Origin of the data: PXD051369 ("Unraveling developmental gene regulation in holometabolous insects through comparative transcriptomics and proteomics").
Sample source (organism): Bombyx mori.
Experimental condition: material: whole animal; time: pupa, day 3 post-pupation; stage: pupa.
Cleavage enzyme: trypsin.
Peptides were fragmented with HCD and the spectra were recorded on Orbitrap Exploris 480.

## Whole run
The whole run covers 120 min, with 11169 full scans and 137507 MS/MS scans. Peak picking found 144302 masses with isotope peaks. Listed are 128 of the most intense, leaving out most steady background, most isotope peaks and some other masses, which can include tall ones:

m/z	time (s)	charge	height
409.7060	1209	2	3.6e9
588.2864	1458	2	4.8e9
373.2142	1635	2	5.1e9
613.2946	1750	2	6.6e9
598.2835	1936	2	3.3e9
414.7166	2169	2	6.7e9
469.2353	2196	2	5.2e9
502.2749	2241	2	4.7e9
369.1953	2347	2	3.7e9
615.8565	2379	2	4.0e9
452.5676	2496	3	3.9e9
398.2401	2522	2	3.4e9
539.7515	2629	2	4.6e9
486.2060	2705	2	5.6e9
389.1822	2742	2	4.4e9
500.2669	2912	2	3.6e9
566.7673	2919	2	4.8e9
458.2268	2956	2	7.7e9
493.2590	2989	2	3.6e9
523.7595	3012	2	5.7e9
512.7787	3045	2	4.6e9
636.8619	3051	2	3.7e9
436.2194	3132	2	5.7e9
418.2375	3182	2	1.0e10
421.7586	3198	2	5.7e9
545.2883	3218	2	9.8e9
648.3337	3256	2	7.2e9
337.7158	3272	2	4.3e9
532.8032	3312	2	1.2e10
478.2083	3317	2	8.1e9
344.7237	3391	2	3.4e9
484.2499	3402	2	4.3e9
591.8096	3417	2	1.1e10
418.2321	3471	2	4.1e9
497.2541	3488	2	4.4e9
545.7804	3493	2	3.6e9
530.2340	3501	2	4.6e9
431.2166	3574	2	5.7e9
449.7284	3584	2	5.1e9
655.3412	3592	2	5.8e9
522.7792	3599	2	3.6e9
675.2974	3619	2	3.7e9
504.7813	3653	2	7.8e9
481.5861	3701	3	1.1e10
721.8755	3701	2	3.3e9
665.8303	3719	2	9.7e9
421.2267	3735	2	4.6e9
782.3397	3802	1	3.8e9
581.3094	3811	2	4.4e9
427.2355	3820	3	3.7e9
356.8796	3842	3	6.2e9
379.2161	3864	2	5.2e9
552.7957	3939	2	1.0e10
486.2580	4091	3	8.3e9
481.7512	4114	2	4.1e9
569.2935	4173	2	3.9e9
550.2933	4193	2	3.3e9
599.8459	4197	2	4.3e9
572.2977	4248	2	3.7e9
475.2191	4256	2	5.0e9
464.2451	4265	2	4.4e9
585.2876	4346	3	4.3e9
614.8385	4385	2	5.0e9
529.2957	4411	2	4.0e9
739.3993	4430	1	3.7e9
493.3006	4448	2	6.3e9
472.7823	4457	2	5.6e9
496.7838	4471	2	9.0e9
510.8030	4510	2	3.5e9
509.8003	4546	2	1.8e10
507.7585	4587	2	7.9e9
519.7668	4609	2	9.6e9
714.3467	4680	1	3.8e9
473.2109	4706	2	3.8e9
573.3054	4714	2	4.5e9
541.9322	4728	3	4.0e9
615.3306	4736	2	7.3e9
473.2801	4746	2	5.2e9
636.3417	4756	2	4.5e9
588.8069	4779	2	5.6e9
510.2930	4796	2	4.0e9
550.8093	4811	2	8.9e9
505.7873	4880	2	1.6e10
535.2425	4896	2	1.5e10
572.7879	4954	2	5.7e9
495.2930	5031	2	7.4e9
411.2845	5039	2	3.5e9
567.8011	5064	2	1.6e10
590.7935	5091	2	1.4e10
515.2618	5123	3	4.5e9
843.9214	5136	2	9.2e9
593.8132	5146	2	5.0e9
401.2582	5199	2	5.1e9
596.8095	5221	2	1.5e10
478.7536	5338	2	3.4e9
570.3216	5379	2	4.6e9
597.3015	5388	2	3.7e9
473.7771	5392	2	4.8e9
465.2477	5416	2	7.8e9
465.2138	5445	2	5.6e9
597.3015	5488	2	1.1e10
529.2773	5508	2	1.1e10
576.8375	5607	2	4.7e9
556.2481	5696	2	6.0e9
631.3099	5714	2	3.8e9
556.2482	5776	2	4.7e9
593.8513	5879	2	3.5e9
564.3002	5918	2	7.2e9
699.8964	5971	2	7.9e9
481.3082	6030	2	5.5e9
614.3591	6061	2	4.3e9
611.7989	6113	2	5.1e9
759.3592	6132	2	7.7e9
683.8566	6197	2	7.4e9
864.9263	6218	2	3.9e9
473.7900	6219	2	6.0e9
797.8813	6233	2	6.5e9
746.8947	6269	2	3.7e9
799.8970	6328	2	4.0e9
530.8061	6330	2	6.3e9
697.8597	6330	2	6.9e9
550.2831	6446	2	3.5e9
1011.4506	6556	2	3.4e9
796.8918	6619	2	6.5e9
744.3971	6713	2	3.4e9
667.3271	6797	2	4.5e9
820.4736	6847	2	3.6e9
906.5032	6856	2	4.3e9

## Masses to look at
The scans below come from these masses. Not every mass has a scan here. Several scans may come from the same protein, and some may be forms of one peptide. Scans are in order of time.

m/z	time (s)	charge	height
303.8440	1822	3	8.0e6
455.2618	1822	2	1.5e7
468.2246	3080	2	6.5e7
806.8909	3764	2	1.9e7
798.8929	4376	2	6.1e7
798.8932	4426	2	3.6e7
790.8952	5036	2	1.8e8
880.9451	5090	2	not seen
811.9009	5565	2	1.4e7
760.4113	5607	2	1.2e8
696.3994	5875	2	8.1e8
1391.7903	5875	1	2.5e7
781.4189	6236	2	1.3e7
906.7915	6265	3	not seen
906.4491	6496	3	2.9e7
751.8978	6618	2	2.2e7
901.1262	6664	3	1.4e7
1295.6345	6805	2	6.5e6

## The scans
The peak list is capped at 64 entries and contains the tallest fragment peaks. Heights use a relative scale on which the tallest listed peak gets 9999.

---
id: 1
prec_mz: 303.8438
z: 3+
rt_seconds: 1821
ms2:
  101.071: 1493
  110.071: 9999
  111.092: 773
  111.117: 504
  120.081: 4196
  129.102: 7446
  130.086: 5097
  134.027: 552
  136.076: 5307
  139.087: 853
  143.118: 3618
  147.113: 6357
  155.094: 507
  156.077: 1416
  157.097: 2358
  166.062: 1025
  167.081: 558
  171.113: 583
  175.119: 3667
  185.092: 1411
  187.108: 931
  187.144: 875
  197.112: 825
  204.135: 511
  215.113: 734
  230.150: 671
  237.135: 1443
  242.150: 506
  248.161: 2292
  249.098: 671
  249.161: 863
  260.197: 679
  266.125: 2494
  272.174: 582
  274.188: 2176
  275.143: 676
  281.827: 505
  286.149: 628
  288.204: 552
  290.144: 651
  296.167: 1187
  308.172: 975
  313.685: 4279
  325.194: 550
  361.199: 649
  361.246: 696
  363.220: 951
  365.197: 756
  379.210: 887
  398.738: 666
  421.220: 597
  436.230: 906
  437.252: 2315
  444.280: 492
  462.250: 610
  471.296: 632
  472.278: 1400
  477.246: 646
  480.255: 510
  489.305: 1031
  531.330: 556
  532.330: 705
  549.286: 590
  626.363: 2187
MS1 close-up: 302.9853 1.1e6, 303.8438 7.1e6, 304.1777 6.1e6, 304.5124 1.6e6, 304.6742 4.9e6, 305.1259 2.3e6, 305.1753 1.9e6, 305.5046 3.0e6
Fragment annotation:
mz,ion
101.071,immonium Q
110.071,immonium H
129.102,y1-H2O+
130.086,y1-NH3+
143.118,int. AV-CO
147.113,y1+
157.097,a2+
167.081,b2-H2O+
171.113,int. AV
185.092,b2+
230.150,y2-H2O+
237.135,int. VH
242.150,int. QL
248.161,y2+
266.125,int. HQ
275.143,b5++
308.172,int. AVH
313.685,y5++
361.246,y3+
363.220,y6++
365.197,int. VHQ
379.210,int. HQL
398.738,y7++
421.220,b4+
436.230,int. AVHQ
471.296,y4-H2O+
472.278,y4-NH3+
480.255,int. HQLT
489.305,y4+
626.363,y5+
Assignment: (ac)-AAVHQLTK
ID confidence: good
Source protein: Dihydropteridine reductase (101742526, A0A8R2M6A5)

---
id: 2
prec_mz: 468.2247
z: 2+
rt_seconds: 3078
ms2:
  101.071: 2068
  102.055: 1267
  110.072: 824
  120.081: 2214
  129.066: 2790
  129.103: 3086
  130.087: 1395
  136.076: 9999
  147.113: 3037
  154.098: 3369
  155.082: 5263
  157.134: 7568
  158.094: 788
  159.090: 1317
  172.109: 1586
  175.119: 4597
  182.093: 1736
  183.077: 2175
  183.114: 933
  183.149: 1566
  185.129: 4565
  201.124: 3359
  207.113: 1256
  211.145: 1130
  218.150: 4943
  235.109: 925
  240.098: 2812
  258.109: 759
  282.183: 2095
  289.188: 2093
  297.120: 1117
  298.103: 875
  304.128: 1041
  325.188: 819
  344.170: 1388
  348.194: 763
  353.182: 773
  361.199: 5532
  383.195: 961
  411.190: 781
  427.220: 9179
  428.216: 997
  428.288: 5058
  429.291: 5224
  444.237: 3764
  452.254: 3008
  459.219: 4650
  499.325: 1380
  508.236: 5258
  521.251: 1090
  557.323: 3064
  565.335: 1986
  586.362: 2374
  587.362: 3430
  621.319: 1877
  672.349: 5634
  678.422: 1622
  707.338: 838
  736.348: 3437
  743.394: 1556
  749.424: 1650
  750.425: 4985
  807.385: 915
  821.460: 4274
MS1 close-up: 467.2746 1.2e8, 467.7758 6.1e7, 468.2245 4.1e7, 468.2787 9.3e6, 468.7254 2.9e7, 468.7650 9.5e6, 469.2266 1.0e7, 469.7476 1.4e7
Fragment annotation:
mz,ion
101.071,a1+
158.094,y1-NH3+
159.090,immonium W
172.109,a2+
175.119,y1+
182.093,b2-H2O+
183.077,b2-NH3+
297.120,b3-H2O+
298.103,b3-NH3+
344.170,y2-NH3+
361.199,y2+
411.190,b4-NH3+
428.216,b4+
444.237,y3-CH4SO+
459.219,p-H2O++
508.236,y3+
557.323,y4-CH4SO+
621.319,y4+
672.349,y5-CH4SO+
736.348,y5+
807.385,y6+
Assignment: QADLM(ox)WR
ID confidence: firm
Source protein: Dihydropteridine reductase (101742526, A0A8R2M6A5)

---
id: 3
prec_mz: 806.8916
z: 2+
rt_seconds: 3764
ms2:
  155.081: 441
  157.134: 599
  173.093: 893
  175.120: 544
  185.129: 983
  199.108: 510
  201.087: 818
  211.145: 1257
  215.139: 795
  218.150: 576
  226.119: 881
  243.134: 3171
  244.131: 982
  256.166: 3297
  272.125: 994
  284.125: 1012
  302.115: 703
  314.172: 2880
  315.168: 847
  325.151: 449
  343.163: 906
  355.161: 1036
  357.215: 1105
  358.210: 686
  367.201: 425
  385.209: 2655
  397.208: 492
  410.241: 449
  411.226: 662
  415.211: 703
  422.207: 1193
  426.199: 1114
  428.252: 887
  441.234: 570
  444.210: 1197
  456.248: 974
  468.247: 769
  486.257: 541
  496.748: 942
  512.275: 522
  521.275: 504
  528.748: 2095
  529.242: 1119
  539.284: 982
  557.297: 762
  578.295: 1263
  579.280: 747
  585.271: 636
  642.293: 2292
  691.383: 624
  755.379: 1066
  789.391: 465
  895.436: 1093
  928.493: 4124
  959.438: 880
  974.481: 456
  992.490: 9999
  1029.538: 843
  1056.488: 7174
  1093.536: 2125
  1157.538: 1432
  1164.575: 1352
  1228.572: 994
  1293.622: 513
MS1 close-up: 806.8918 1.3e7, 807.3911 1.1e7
Fragment annotation:
mz,ion
218.150,y2+
256.166,b3+
302.115,int. PGM(ox)
314.172,int. ALE
357.215,a4+
358.210,y4-CH4SO+
367.201,b4-H2O+
385.209,b4+
422.207,y4+
428.252,a5+
456.248,b5+
496.748,y10-CH4SO++
521.275,y5-CH4SO+
528.748,y10++
539.284,b6-H2O+
557.297,b6+
578.295,y6-CH4SO+
585.271,y5+
642.293,y6+
691.383,y7-CH4SO+
755.379,y7+
895.436,y9-CH4SO+
959.438,y9+
992.490,y10-CH4SO+
1056.488,y10+
1093.536,y11-CH4SO+
1157.538,y11+
1164.575,y12-CH4SO+
1228.572,y12+
1293.622,y13-CH4SO+
Assignment: AALEATPGM(ox)IGYGM(ox)AK
ID confidence: firm
Source protein: Dihydropteridine reductase (101742526, A0A8R2M6A5)

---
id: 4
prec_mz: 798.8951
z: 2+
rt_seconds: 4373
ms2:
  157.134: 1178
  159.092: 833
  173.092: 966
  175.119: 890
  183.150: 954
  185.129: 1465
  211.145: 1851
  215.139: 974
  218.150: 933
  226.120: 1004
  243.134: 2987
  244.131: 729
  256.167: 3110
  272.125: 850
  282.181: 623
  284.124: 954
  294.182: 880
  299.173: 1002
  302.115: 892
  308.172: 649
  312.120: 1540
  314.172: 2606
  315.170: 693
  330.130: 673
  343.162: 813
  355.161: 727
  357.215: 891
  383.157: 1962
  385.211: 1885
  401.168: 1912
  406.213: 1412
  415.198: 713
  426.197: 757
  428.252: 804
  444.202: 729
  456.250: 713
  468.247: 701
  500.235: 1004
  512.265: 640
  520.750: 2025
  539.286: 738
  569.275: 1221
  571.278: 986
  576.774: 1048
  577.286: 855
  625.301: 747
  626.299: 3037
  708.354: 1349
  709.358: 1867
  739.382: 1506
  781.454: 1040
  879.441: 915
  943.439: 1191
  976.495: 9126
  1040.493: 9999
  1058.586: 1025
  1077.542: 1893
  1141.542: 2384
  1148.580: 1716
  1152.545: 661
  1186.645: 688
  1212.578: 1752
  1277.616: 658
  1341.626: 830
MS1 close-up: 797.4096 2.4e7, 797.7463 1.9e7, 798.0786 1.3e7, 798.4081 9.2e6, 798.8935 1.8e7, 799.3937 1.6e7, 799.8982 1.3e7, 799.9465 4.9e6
Compared with scan 3, this peptide measures about 15.99 Da lighter. Shared peaks include that scan's b3+, b4+, b5+ and y2+. Shifted by that mass: that scan's y4+ to 406.213, y5+ to 569.275, y6+ to 626.299, y7+ to 739.382, y9+ to 943.439.
Fragment annotation:
mz,ion
218.150,y2+
256.167,b3+
302.115,int. PGM(ox)
314.172,int. ALE
357.215,a4+
385.211,b4+
406.213,y4+
428.252,a5+
456.250,b5+
520.750,y10++
539.286,b6-H2O+
569.275,y5+
571.278,y11++
626.299,y6+
739.382,y7+
879.441,y9-CH4SO+
943.439,y9+
976.495,y10-CH4SO+
1040.493,y10+
1077.542,y11-CH4SO+
1141.542,y11+
1148.580,y12-CH4SO+
1212.578,y12+
1277.616,y13-CH4SO+
1341.626,y13+
Assignment: AALEATPGM(ox)IGYGMAK
ID confidence: firm
Source protein: Dihydropteridine reductase (101742526, A0A8R2M6A5)

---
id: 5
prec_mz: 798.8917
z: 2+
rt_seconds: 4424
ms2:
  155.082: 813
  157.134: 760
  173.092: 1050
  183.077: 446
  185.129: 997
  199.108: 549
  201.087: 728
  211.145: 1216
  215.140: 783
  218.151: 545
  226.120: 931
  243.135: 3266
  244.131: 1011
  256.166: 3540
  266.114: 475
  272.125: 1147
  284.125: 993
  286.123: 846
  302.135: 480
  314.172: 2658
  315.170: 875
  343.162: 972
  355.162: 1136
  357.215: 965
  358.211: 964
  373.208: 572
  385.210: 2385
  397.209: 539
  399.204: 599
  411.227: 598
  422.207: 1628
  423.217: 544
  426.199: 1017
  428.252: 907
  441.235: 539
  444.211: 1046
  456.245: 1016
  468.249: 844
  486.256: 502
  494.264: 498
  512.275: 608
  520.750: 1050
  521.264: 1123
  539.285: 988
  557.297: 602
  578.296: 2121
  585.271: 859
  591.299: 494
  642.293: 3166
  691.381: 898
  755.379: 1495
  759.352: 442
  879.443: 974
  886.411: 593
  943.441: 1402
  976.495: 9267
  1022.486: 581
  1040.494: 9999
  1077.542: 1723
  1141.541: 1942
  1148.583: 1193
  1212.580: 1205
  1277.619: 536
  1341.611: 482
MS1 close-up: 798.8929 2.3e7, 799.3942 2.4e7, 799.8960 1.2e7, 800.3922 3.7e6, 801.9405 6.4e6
Same precursor as scan 4. A modification may sit on another residue here, which would move the fragments between the two sites. Recurring here: scan 4's b5+, y2+, y9+, y10+, y10++, y11+, y12+ and y13+.
Fragment annotation:
mz,ion
218.151,y2+
256.166,b3+
284.125,int. EAT-H2O
286.123,int. PGM
302.135,int. EAT
314.172,int. ALE
357.215,a4+
358.211,y4-CH4SO+
385.210,b4+
399.204,int. PGMI
422.207,y4+
428.252,a5+
456.245,b5+
520.750,y10++
539.285,b6-H2O+
557.297,b6+
578.296,y6-CH4SO+
585.271,y5+
642.293,y6+
691.381,y7-CH4SO+
755.379,y7+
879.443,y9-CH4SO+
886.411,y8+
943.441,y9+
976.495,y10-CH4SO+
1040.494,y10+
1077.542,y11-CH4SO+
1141.541,y11+
1148.583,y12-CH4SO+
1212.580,y12+
1277.619,y13-CH4SO+
1341.611,y13+
Assignment: AALEATPGMIGYGM(ox)AK
ID confidence: firm
Source protein: Dihydropteridine reductase (101742526, A0A8R2M6A5)

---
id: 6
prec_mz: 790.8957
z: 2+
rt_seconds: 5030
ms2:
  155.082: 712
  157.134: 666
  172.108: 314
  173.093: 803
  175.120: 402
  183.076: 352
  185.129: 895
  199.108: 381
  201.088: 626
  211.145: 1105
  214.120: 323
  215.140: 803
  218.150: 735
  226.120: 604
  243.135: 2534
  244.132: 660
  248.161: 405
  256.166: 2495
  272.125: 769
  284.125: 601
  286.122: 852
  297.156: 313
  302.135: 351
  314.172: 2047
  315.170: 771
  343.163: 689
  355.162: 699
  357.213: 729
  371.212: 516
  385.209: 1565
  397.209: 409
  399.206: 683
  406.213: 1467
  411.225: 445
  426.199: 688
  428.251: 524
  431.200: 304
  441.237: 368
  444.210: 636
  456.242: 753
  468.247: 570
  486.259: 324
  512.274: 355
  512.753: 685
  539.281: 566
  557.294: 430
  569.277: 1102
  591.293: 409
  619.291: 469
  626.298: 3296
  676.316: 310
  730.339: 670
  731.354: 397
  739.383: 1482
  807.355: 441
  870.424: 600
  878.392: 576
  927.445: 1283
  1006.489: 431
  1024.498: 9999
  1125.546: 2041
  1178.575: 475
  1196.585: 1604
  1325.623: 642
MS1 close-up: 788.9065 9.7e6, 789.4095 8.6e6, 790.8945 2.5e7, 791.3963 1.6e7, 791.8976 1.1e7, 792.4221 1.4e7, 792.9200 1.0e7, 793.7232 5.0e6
Compared with scan 5, the neutral mass is about 15.99 Da lighter. The peaks in common include that scan's b3+, b4+, b5+, b6+ and y2+. Shifted by that mass: that scan's y4+ to 406.213, y5+ to 569.277, y6+ to 626.298, y7+ to 739.383, y8+ to 870.424.
Fragment annotation:
mz,ion
155.082,int. PG
157.134,int. AL-CO
173.093,int. AT
183.076,int. EA-H2O
185.129,int. AL
199.108,int. TP
201.088,int. EA
215.140,int. LE-CO
218.150,y2+
243.135,int. LE
256.166,b3+
284.125,int. EAT-H2O
286.122,int. PGM
302.135,int. EAT
314.172,int. ALE
357.213,a4+
385.209,b4+
399.206,int. PGMI
406.213,y4+
428.251,a5+
456.242,b5+
512.753,y10++
539.281,b6-H2O+
557.294,b6+
569.277,y5+
619.291,int. PGMIGY
626.298,y6+
739.383,y7+
870.424,y8+
927.445,y9+
1024.498,y10+
1125.546,y11+
1178.575,y12-H2O+
1196.585,y12+
1325.623,y13+
Assignment: AALEATPGMIGYGMAK
ID confidence: firm
Source protein: Dihydropteridine reductase (101742526, A0A8R2M6A5)

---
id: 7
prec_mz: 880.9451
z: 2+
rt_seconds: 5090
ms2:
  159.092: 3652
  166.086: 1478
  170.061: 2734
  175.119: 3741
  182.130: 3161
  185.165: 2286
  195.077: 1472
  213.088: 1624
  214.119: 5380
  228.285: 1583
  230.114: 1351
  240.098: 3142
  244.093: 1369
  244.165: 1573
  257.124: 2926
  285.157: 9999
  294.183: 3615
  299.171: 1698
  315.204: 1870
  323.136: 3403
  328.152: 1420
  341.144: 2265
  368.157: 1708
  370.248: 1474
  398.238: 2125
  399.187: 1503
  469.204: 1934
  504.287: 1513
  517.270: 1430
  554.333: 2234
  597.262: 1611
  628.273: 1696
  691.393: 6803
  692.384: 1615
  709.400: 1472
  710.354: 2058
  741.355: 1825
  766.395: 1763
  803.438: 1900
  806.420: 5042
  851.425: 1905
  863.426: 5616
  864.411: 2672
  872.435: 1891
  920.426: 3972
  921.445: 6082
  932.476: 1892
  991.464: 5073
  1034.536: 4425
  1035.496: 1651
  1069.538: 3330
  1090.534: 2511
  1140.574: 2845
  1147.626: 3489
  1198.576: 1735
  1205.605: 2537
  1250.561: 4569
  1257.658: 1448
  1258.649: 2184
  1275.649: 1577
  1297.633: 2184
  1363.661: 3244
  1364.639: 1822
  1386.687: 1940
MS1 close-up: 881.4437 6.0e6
Fragment annotation:
mz,ion
159.092,immonium W
214.119,b2+
257.124,int. NAA
285.157,b3+
299.171,int. NAI
370.248,a4+
398.238,b4+
517.270,y6+
872.435,p-NH3++
920.426,y10+
991.464,y11+
1090.534,y12+
1250.561,y13+
1363.661,y14+
Assignment: VNAIIC(cam)VAGGW(diox)AGGNAAK
ID confidence: speculative
Source protein: Dihydropteridine reductase (101742526, A0A8R2M6A5), if the peptide is right

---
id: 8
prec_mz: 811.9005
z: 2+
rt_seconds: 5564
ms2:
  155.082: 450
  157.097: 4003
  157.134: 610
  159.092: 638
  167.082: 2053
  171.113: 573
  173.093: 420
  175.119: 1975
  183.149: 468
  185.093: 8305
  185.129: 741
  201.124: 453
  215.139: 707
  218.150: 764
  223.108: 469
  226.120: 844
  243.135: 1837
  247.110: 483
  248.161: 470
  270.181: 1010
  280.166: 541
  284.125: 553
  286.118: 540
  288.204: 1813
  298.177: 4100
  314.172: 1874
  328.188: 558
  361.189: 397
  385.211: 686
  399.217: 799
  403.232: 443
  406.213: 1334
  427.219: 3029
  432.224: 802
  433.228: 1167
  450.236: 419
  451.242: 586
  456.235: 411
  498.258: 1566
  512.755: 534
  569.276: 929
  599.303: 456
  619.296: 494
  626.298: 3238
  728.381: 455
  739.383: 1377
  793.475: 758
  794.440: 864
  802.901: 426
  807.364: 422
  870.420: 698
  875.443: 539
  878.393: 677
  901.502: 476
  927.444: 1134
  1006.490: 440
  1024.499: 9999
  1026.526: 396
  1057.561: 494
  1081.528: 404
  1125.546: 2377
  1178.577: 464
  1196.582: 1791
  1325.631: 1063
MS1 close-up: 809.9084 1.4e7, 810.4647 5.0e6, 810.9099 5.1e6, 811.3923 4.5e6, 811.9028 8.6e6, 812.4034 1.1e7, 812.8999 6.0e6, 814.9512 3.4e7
Against scan 6, this peptide measures about 42.01 Da heavier. Recurring here: that scan's y7+, y8+, y9+, y10+, y10++, y11+, y12+ and y13+. Moved by the same mass: that scan's b3+ to 298.177, b4+ to 427.219, b5+ to 498.258, b6+ to 599.303.
Fragment annotation:
mz,ion
155.082,int. PG
157.097,a2+
157.134,int. AL-CO
167.082,b2-H2O+
171.113,int. IG
173.093,int. AT
185.093,b2+
185.129,int. AL
201.124,y2-NH3+
215.139,int. LE-CO
218.150,y2+
243.135,int. LE
270.181,a3+
280.166,b3-H2O+
298.177,b3+
314.172,int. ALE
385.211,int. ALEA
406.213,y4+
427.219,b4+
498.258,b5+
512.755,y10++
569.276,y5+
599.303,b6+
619.296,int. PGMIGY
626.298,y6+
739.383,y7+
802.901,p-H2O++
870.420,y8+
927.444,y9+
1024.499,y10+
1125.546,y11+
1178.577,y12-H2O+
1196.582,y12+
1325.631,y13+
Assignment: (ac)-AALEATPGMIGYGMAK
ID confidence: good
Source protein: Dihydropteridine reductase (101742526, A0A8R2M6A5)

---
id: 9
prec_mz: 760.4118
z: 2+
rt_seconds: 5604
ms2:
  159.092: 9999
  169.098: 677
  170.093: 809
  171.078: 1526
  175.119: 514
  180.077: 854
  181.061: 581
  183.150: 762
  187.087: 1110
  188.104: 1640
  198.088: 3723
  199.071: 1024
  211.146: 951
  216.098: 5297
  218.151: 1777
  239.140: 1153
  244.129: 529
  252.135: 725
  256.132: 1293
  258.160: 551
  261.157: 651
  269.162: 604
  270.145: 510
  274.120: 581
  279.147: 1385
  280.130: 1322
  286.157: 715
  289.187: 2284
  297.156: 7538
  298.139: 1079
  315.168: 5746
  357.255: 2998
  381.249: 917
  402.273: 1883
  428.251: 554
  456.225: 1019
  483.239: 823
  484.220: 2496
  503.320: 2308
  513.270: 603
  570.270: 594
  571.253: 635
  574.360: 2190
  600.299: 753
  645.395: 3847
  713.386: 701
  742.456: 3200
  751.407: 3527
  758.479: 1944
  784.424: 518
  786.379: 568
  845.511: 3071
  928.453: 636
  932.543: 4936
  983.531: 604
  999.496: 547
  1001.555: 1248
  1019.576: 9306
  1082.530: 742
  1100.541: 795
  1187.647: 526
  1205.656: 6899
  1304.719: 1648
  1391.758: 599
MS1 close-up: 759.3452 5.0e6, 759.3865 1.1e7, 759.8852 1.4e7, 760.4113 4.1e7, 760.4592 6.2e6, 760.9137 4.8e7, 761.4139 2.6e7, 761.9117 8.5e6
Fragment annotation:
mz,ion
159.092,immonium W
188.104,a2+
198.088,b2-H2O+
199.071,b2-NH3+
216.098,b2+
218.151,y2+
244.129,int. AAT
258.160,int. VW-CO
274.120,int. WS
286.157,int. VW
289.187,y3+
297.156,b3-H2O+
298.139,b3-NH3+
315.168,b3+
402.273,y4+
483.239,b4-H2O+
484.220,b4-NH3+
503.320,y5+
570.270,b5-H2O+
571.253,b5-NH3+
574.360,y6+
645.395,y7+
751.407,p-H2O++
758.479,y8+
845.511,y9+
928.453,b9-H2O+
932.543,y10+
999.496,b10-H2O+
1019.576,y11+
1100.541,b11-H2O+
1187.647,y12-H2O+
1205.656,y12+
1304.719,y13+
1391.758,y14+
Assignment: QSVWSSSIAATLAAK
ID confidence: firm
Source protein: Dihydropteridine reductase (101742526, A0A8R2M6A5)

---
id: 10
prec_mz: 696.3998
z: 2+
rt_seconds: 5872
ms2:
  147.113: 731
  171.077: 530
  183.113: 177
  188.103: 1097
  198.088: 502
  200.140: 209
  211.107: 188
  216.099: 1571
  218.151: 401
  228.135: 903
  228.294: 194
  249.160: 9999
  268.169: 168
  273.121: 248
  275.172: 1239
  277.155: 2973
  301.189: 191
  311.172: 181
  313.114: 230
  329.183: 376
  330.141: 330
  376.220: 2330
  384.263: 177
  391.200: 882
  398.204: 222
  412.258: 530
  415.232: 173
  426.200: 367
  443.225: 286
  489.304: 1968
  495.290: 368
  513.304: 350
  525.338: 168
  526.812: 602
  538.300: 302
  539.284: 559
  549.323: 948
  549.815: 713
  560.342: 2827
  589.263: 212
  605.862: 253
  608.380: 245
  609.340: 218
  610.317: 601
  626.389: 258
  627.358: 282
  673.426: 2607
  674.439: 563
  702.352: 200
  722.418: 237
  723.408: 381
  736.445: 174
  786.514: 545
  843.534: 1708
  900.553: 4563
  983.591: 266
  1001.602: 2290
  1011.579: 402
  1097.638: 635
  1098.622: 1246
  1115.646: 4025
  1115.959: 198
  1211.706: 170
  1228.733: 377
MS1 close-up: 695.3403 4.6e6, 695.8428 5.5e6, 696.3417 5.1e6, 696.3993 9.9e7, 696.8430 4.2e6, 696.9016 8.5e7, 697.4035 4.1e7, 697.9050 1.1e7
Fragment annotation:
mz,ion
147.113,y1+
188.103,int. NT-CO
198.088,int. NT-H2O
200.140,y2-H2O+
216.099,int. NT
218.151,y2+
228.135,int. LN
249.160,a2+
273.121,int. NTG
275.172,y3+
277.155,b2+
311.172,int. LNT-H2O
329.183,int. LNT
330.141,int. NTGG
376.220,y4+
391.200,b3+
489.304,y5+
549.323,y12-H2O++
549.815,y12-NH3++
560.342,y6+
589.263,b6-NH3+
605.862,y13-H2O++
673.426,y7+
702.352,b7-NH3+
786.514,y8+
843.534,y9+
900.553,y10+
983.591,y11-H2O+
1001.602,y11+
1097.638,y12-H2O+
1098.622,y12-NH3+
1115.646,y12+
1211.706,y13-NH3+
1228.733,y13+
Assignment: YLNTGGLLALTGAK
ID confidence: firm
Source protein: Dihydropteridine reductase (101742526, A0A8R2M6A5)

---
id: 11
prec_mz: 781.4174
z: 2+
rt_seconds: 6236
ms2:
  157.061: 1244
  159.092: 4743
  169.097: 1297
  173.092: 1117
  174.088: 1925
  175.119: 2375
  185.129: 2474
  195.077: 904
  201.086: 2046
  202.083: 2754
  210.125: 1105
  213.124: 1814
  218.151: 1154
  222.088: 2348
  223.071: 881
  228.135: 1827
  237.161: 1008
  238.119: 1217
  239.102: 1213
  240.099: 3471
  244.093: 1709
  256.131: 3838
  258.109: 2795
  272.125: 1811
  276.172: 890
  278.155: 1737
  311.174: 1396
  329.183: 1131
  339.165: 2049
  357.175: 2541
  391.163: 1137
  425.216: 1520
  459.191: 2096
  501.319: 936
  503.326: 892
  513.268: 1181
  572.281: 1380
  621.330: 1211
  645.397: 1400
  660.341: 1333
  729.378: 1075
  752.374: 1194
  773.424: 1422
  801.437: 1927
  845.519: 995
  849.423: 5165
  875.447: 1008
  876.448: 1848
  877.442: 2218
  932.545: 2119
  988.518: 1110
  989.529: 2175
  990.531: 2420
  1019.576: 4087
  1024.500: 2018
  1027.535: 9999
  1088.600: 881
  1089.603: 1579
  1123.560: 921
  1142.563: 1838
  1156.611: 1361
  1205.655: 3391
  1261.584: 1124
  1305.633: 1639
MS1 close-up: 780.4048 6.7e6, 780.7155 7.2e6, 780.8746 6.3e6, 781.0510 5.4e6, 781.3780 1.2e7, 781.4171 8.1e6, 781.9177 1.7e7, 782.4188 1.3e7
Against scan 9, this peptide measures about 42.01 Da heavier. The peaks in common include that scan's y2+, y5+, y7+, y9+, y10+, y11+ and y12+. Shifted by that mass: that scan's b2+ to 258.109, b3+ to 357.175.
Fragment annotation:
mz,ion
159.092,immonium W
218.151,y2+
240.099,b2-H2O+
258.109,b2+
329.183,a3+
339.165,b3-H2O+
357.175,b3+
503.326,y5+
645.397,y7+
845.519,y9+
932.545,y10+
1019.576,y11+
1142.563,b11-H2O+
1205.655,y12+
Assignment: (ac)-QSVWSSSIAATLAAK
ID confidence: good
Source protein: Dihydropteridine reductase (101742526, A0A8R2M6A5)

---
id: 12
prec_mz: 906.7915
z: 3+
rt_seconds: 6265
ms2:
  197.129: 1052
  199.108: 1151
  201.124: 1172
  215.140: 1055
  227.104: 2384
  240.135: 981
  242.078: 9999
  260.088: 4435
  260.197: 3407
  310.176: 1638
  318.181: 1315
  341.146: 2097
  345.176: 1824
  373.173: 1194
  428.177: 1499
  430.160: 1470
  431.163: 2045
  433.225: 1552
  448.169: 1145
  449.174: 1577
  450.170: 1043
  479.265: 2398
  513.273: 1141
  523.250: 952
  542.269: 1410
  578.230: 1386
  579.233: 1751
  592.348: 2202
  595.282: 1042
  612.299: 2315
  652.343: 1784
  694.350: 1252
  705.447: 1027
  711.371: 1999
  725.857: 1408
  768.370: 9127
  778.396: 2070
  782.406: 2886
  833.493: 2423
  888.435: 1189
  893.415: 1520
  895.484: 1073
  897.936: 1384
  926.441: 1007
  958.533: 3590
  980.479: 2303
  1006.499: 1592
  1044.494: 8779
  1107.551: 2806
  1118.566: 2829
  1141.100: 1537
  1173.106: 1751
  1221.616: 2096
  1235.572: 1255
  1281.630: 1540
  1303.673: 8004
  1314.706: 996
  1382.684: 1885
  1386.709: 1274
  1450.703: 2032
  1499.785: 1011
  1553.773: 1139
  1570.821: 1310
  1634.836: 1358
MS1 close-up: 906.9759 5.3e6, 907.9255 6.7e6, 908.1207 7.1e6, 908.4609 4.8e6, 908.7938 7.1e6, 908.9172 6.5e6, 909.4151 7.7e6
Fragment annotation:
mz,ion
242.078,b3-H2O+
260.088,b3+
341.146,int. PEN
345.176,a4+
373.173,b4+
428.177,int. PENS
612.299,int. PENSLA
652.343,y11++
725.857,y12++
778.396,y6+
782.406,y13++
893.415,y7+
1006.499,y8+
1107.551,y9+
1141.100,y21-CH4SO++
1173.106,y21++
1303.673,y11+
1386.709,y12-CH4SO+
1450.703,y12+
1634.836,y14+
Assignment: DSGLPENSLAVAIM(ox)PVTLDTEMNRK as its M+1 isotope
ID confidence: good
Source protein: Dihydropteridine reductase (101742526, A0A8R2M6A5)

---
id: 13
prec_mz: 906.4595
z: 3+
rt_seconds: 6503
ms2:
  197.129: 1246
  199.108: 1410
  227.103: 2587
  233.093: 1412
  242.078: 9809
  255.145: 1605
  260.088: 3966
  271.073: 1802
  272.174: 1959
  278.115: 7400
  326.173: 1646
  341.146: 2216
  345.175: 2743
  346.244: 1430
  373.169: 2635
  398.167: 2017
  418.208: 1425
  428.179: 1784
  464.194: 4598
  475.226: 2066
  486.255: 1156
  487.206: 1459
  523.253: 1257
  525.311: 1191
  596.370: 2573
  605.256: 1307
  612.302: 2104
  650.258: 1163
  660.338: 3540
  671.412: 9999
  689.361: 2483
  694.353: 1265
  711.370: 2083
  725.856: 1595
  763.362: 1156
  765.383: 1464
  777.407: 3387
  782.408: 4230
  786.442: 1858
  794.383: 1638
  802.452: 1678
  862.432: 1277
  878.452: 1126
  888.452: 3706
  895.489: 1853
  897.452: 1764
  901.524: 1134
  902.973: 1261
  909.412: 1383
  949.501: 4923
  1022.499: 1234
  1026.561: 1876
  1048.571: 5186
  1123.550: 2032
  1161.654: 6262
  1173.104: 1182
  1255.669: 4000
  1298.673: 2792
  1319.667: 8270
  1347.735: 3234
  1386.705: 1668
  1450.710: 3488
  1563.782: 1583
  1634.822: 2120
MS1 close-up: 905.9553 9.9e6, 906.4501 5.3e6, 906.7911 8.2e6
Fragment annotation:
mz,ion
242.078,b3-H2O+
260.088,b3+
341.146,int. PEN
345.175,a4+
373.169,b4+
428.179,int. PENS
612.302,int. PENSLA
660.338,y11++
725.856,y12++
782.408,y13++
794.383,y6+
902.973,y16++
909.412,y7+
1022.499,y8+
1123.550,y9+
1173.104,y21++
1255.669,y11-CH4SO+
1319.667,y11+
1386.705,y12-CH4SO+
1450.710,y12+
1563.782,y13+
1634.822,y14+
Assignment: DSGLPENSLAVAIMPVTLDTEM(ox)NRK
ID confidence: good
Source protein: Dihydropteridine reductase (101742526, A0A8R2M6A5)
Another precursor seems to contribute: YNWWLVYDPLDAKK (2+), giving b2+ 278.115, y3+ 346.244, b3+ 464.194, y6+ 671.412, b5+ 763.362, y7+ 786.442, b6+ 862.432, y8+ 949.501, y9+ 1048.571, y10+ 1161.654, y11+ 1347.735

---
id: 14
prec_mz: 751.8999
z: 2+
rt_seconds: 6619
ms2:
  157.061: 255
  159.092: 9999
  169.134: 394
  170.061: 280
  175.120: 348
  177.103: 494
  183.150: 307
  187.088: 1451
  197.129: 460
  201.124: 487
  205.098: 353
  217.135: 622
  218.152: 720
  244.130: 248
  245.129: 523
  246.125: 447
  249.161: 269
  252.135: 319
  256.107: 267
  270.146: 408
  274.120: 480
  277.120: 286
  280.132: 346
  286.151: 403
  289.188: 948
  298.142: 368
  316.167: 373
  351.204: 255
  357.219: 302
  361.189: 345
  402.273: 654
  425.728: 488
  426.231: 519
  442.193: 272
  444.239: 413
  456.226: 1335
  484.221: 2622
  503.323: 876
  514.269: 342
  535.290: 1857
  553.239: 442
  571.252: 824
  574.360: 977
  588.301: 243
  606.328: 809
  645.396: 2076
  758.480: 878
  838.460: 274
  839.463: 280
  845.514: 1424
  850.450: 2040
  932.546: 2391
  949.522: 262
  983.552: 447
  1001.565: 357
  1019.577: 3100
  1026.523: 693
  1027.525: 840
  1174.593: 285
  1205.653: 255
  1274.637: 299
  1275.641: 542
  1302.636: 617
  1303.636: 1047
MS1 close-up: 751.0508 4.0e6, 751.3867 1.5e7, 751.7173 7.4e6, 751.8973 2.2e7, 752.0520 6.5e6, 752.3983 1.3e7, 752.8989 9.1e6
Compared with scan 9, this peptide measures about 17.02 Da lighter. Shared peaks include that scan's y5+, y6+, y7+, y8+, y9+, y10+, y11+ and y12+. Shifted by that mass: that scan's b3+ to 298.142.
Fragment annotation:
mz,ion
159.092,immonium W
201.124,y2-NH3+
218.152,y2+
244.130,int. AAT
246.125,int. WS-CO
256.107,int. WS-H2O
270.146,a3+
274.120,int. WS
280.132,b3-H2O+
289.188,y3+
298.142,b3+
402.273,y4+
456.226,a4+
484.221,b4+
503.323,y5+
553.239,b5-H2O+
571.252,b5+
574.360,y6+
645.396,y7+
758.480,y8+
845.514,y9+
932.546,y10+
1001.565,y11-H2O+
1019.577,y11+
1205.653,y12+
Assignment: (pyro)-QSVWSSSIAATLAAK
ID confidence: firm
Source protein: Dihydropteridine reductase (101742526, A0A8R2M6A5)

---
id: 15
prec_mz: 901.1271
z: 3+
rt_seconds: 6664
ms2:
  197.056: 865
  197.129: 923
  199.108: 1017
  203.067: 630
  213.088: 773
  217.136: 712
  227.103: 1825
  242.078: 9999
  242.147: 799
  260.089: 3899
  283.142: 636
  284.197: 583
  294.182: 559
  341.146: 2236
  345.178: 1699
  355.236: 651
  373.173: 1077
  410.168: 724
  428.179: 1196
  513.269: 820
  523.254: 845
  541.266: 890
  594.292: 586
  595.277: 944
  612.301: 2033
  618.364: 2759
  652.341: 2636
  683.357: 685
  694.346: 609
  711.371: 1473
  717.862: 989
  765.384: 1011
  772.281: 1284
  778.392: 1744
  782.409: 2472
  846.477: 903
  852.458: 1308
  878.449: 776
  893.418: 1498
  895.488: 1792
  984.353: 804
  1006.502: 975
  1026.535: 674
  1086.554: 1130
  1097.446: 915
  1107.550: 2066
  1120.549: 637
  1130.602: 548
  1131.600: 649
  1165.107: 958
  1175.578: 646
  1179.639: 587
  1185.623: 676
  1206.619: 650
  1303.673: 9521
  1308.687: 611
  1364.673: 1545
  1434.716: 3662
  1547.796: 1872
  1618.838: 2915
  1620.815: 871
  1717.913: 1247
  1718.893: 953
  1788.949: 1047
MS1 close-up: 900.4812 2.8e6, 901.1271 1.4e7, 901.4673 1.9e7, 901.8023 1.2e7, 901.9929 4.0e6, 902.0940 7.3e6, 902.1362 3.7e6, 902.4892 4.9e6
Compared with scan 13, this peptide measures about 16.00 Da lighter. Shared peaks include that scan's b3+ and b4+. Moved by the same mass: that scan's y6+ to 778.392, y7+ to 893.418, y8+ to 1006.502, y9+ to 1107.550, y11+ to 1303.673.
Fragment annotation:
mz,ion
197.129,int. PV
199.108,int. PE-CO
203.067,b2+
227.103,int. PE
242.078,b3-H2O+
260.089,b3+
284.197,int. LAV
341.146,int. PEN
345.178,a4+
355.236,int. LAVA
373.173,b4+
428.179,int. PENS
541.266,int. PENSL
612.301,int. PENSLA
652.341,y11++
717.862,y12++
778.392,y6+
893.418,y7+
1006.502,y8+
1107.550,y9+
1165.107,y21++
1206.619,y10+
1303.673,y11+
1434.716,y12+
1547.796,y13+
1618.838,y14+
1717.913,y15+
1788.949,y16+
Assignment: DSGLPENSLAVAIMPVTLDTEMNRK
ID confidence: firm
Source protein: Dihydropteridine reductase (101742526, A0A8R2M6A5)

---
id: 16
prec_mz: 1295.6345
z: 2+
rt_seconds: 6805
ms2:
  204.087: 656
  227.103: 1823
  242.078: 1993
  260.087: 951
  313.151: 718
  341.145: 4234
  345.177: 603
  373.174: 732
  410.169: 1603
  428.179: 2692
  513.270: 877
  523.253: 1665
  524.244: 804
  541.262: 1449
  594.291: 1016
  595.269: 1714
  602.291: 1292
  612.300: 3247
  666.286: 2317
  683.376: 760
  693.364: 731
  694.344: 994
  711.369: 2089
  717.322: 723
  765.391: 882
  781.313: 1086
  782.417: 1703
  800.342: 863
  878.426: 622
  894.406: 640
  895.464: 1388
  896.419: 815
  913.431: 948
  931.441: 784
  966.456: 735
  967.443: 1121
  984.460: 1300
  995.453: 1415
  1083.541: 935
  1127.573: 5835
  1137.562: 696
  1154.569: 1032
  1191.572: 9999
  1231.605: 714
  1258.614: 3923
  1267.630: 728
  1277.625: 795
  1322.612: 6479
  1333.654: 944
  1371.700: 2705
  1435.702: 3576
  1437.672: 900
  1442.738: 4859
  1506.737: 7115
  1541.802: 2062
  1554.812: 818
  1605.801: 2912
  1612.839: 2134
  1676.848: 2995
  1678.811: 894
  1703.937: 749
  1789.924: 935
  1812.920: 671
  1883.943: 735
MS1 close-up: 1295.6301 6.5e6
Fragment annotation:
mz,ion
227.103,int. PE
242.078,b3-H2O+
260.087,b3+
341.145,int. PEN
345.177,a4+
373.174,b4+
428.179,int. PENS
541.262,int. PENSL
602.291,y5-CH4SO+
612.300,int. PENSLA
666.286,y5+
717.322,y6-CH4SO+
781.313,y6+
800.342,b8+
894.406,y7+
895.464,y16++
913.431,b9+
966.456,b10-H2O+
967.443,b10-NH3+
984.460,b10+
995.453,y8+
1083.541,b11+
1127.573,y10-CH4SO+
1137.562,b12-NH3+
1154.569,b12+
1191.572,y10+
1258.614,y11-CH4SO+
1322.612,y11+
1371.700,y12-CH4SO+
1435.702,y12+
1442.738,y13-CH4SO+
1506.737,y13+
1541.802,y14-CH4SO+
1605.801,y14+
1612.839,y15-CH4SO+
1676.848,y15+
1678.811,b17-NH3+
1789.924,y16+
Assignment: DSGLPENSLAVAIMPVTLDTEM(ox)NR as its M+1 isotope
ID confidence: firm
Source protein: Dihydropteridine reductase (101742526, A0A8R2M6A5)

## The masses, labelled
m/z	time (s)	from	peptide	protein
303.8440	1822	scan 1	(ac)-AAVHQLTK	Dihydropteridine reductase (A0A8R2M6A5)
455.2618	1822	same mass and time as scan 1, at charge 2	(ac)-AAVHQLTK	Dihydropteridine reductase (A0A8R2M6A5)
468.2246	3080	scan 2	QADLM(ox)WR	Dihydropteridine reductase (A0A8R2M6A5)
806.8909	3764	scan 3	AALEATPGM(ox)IGYGM(ox)AK	Dihydropteridine reductase (A0A8R2M6A5)
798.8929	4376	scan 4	AALEATPGM(ox)IGYGMAK	Dihydropteridine reductase (A0A8R2M6A5)
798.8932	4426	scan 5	AALEATPGMIGYGM(ox)AK	Dihydropteridine reductase (A0A8R2M6A5)
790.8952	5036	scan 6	AALEATPGMIGYGMAK	Dihydropteridine reductase (A0A8R2M6A5)
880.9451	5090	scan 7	VNAIIC(cam)VAGGW(diox)AGGNAAK (only a guess)	Dihydropteridine reductase (A0A8R2M6A5), if the peptide is right
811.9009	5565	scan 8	(ac)-AALEATPGMIGYGMAK	Dihydropteridine reductase (A0A8R2M6A5)
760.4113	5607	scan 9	QSVWSSSIAATLAAK	Dihydropteridine reductase (A0A8R2M6A5)
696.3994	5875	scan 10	YLNTGGLLALTGAK	Dihydropteridine reductase (A0A8R2M6A5)
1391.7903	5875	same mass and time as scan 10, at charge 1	YLNTGGLLALTGAK	Dihydropteridine reductase (A0A8R2M6A5)
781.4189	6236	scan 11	(ac)-QSVWSSSIAATLAAK	Dihydropteridine reductase (A0A8R2M6A5)
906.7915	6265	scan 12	DSGLPENSLAVAIM(ox)PVTLDTEMNRK as its M+1 isotope	Dihydropteridine reductase (A0A8R2M6A5)
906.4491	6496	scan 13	DSGLPENSLAVAIMPVTLDTEM(ox)NRK	Dihydropteridine reductase (A0A8R2M6A5)
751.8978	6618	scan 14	(pyro)-QSVWSSSIAATLAAK	Dihydropteridine reductase (A0A8R2M6A5)
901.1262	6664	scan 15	DSGLPENSLAVAIMPVTLDTEMNRK	Dihydropteridine reductase (A0A8R2M6A5)
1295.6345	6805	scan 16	DSGLPENSLAVAIMPVTLDTEM(ox)NR as its M+1 isotope	Dihydropteridine reductase (A0A8R2M6A5)

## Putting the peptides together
- Scans 1, 2, 3, 4, 5, 6, 8, 9, 10, 11, 12, 13, 14, 15 and 16: 7 peptides of Dihydropteridine reductase (101742526, A0A8R2M6A5). These scans cover residues 95-154 and 160-184 of its 234 residues. Scan 7 may belong here too.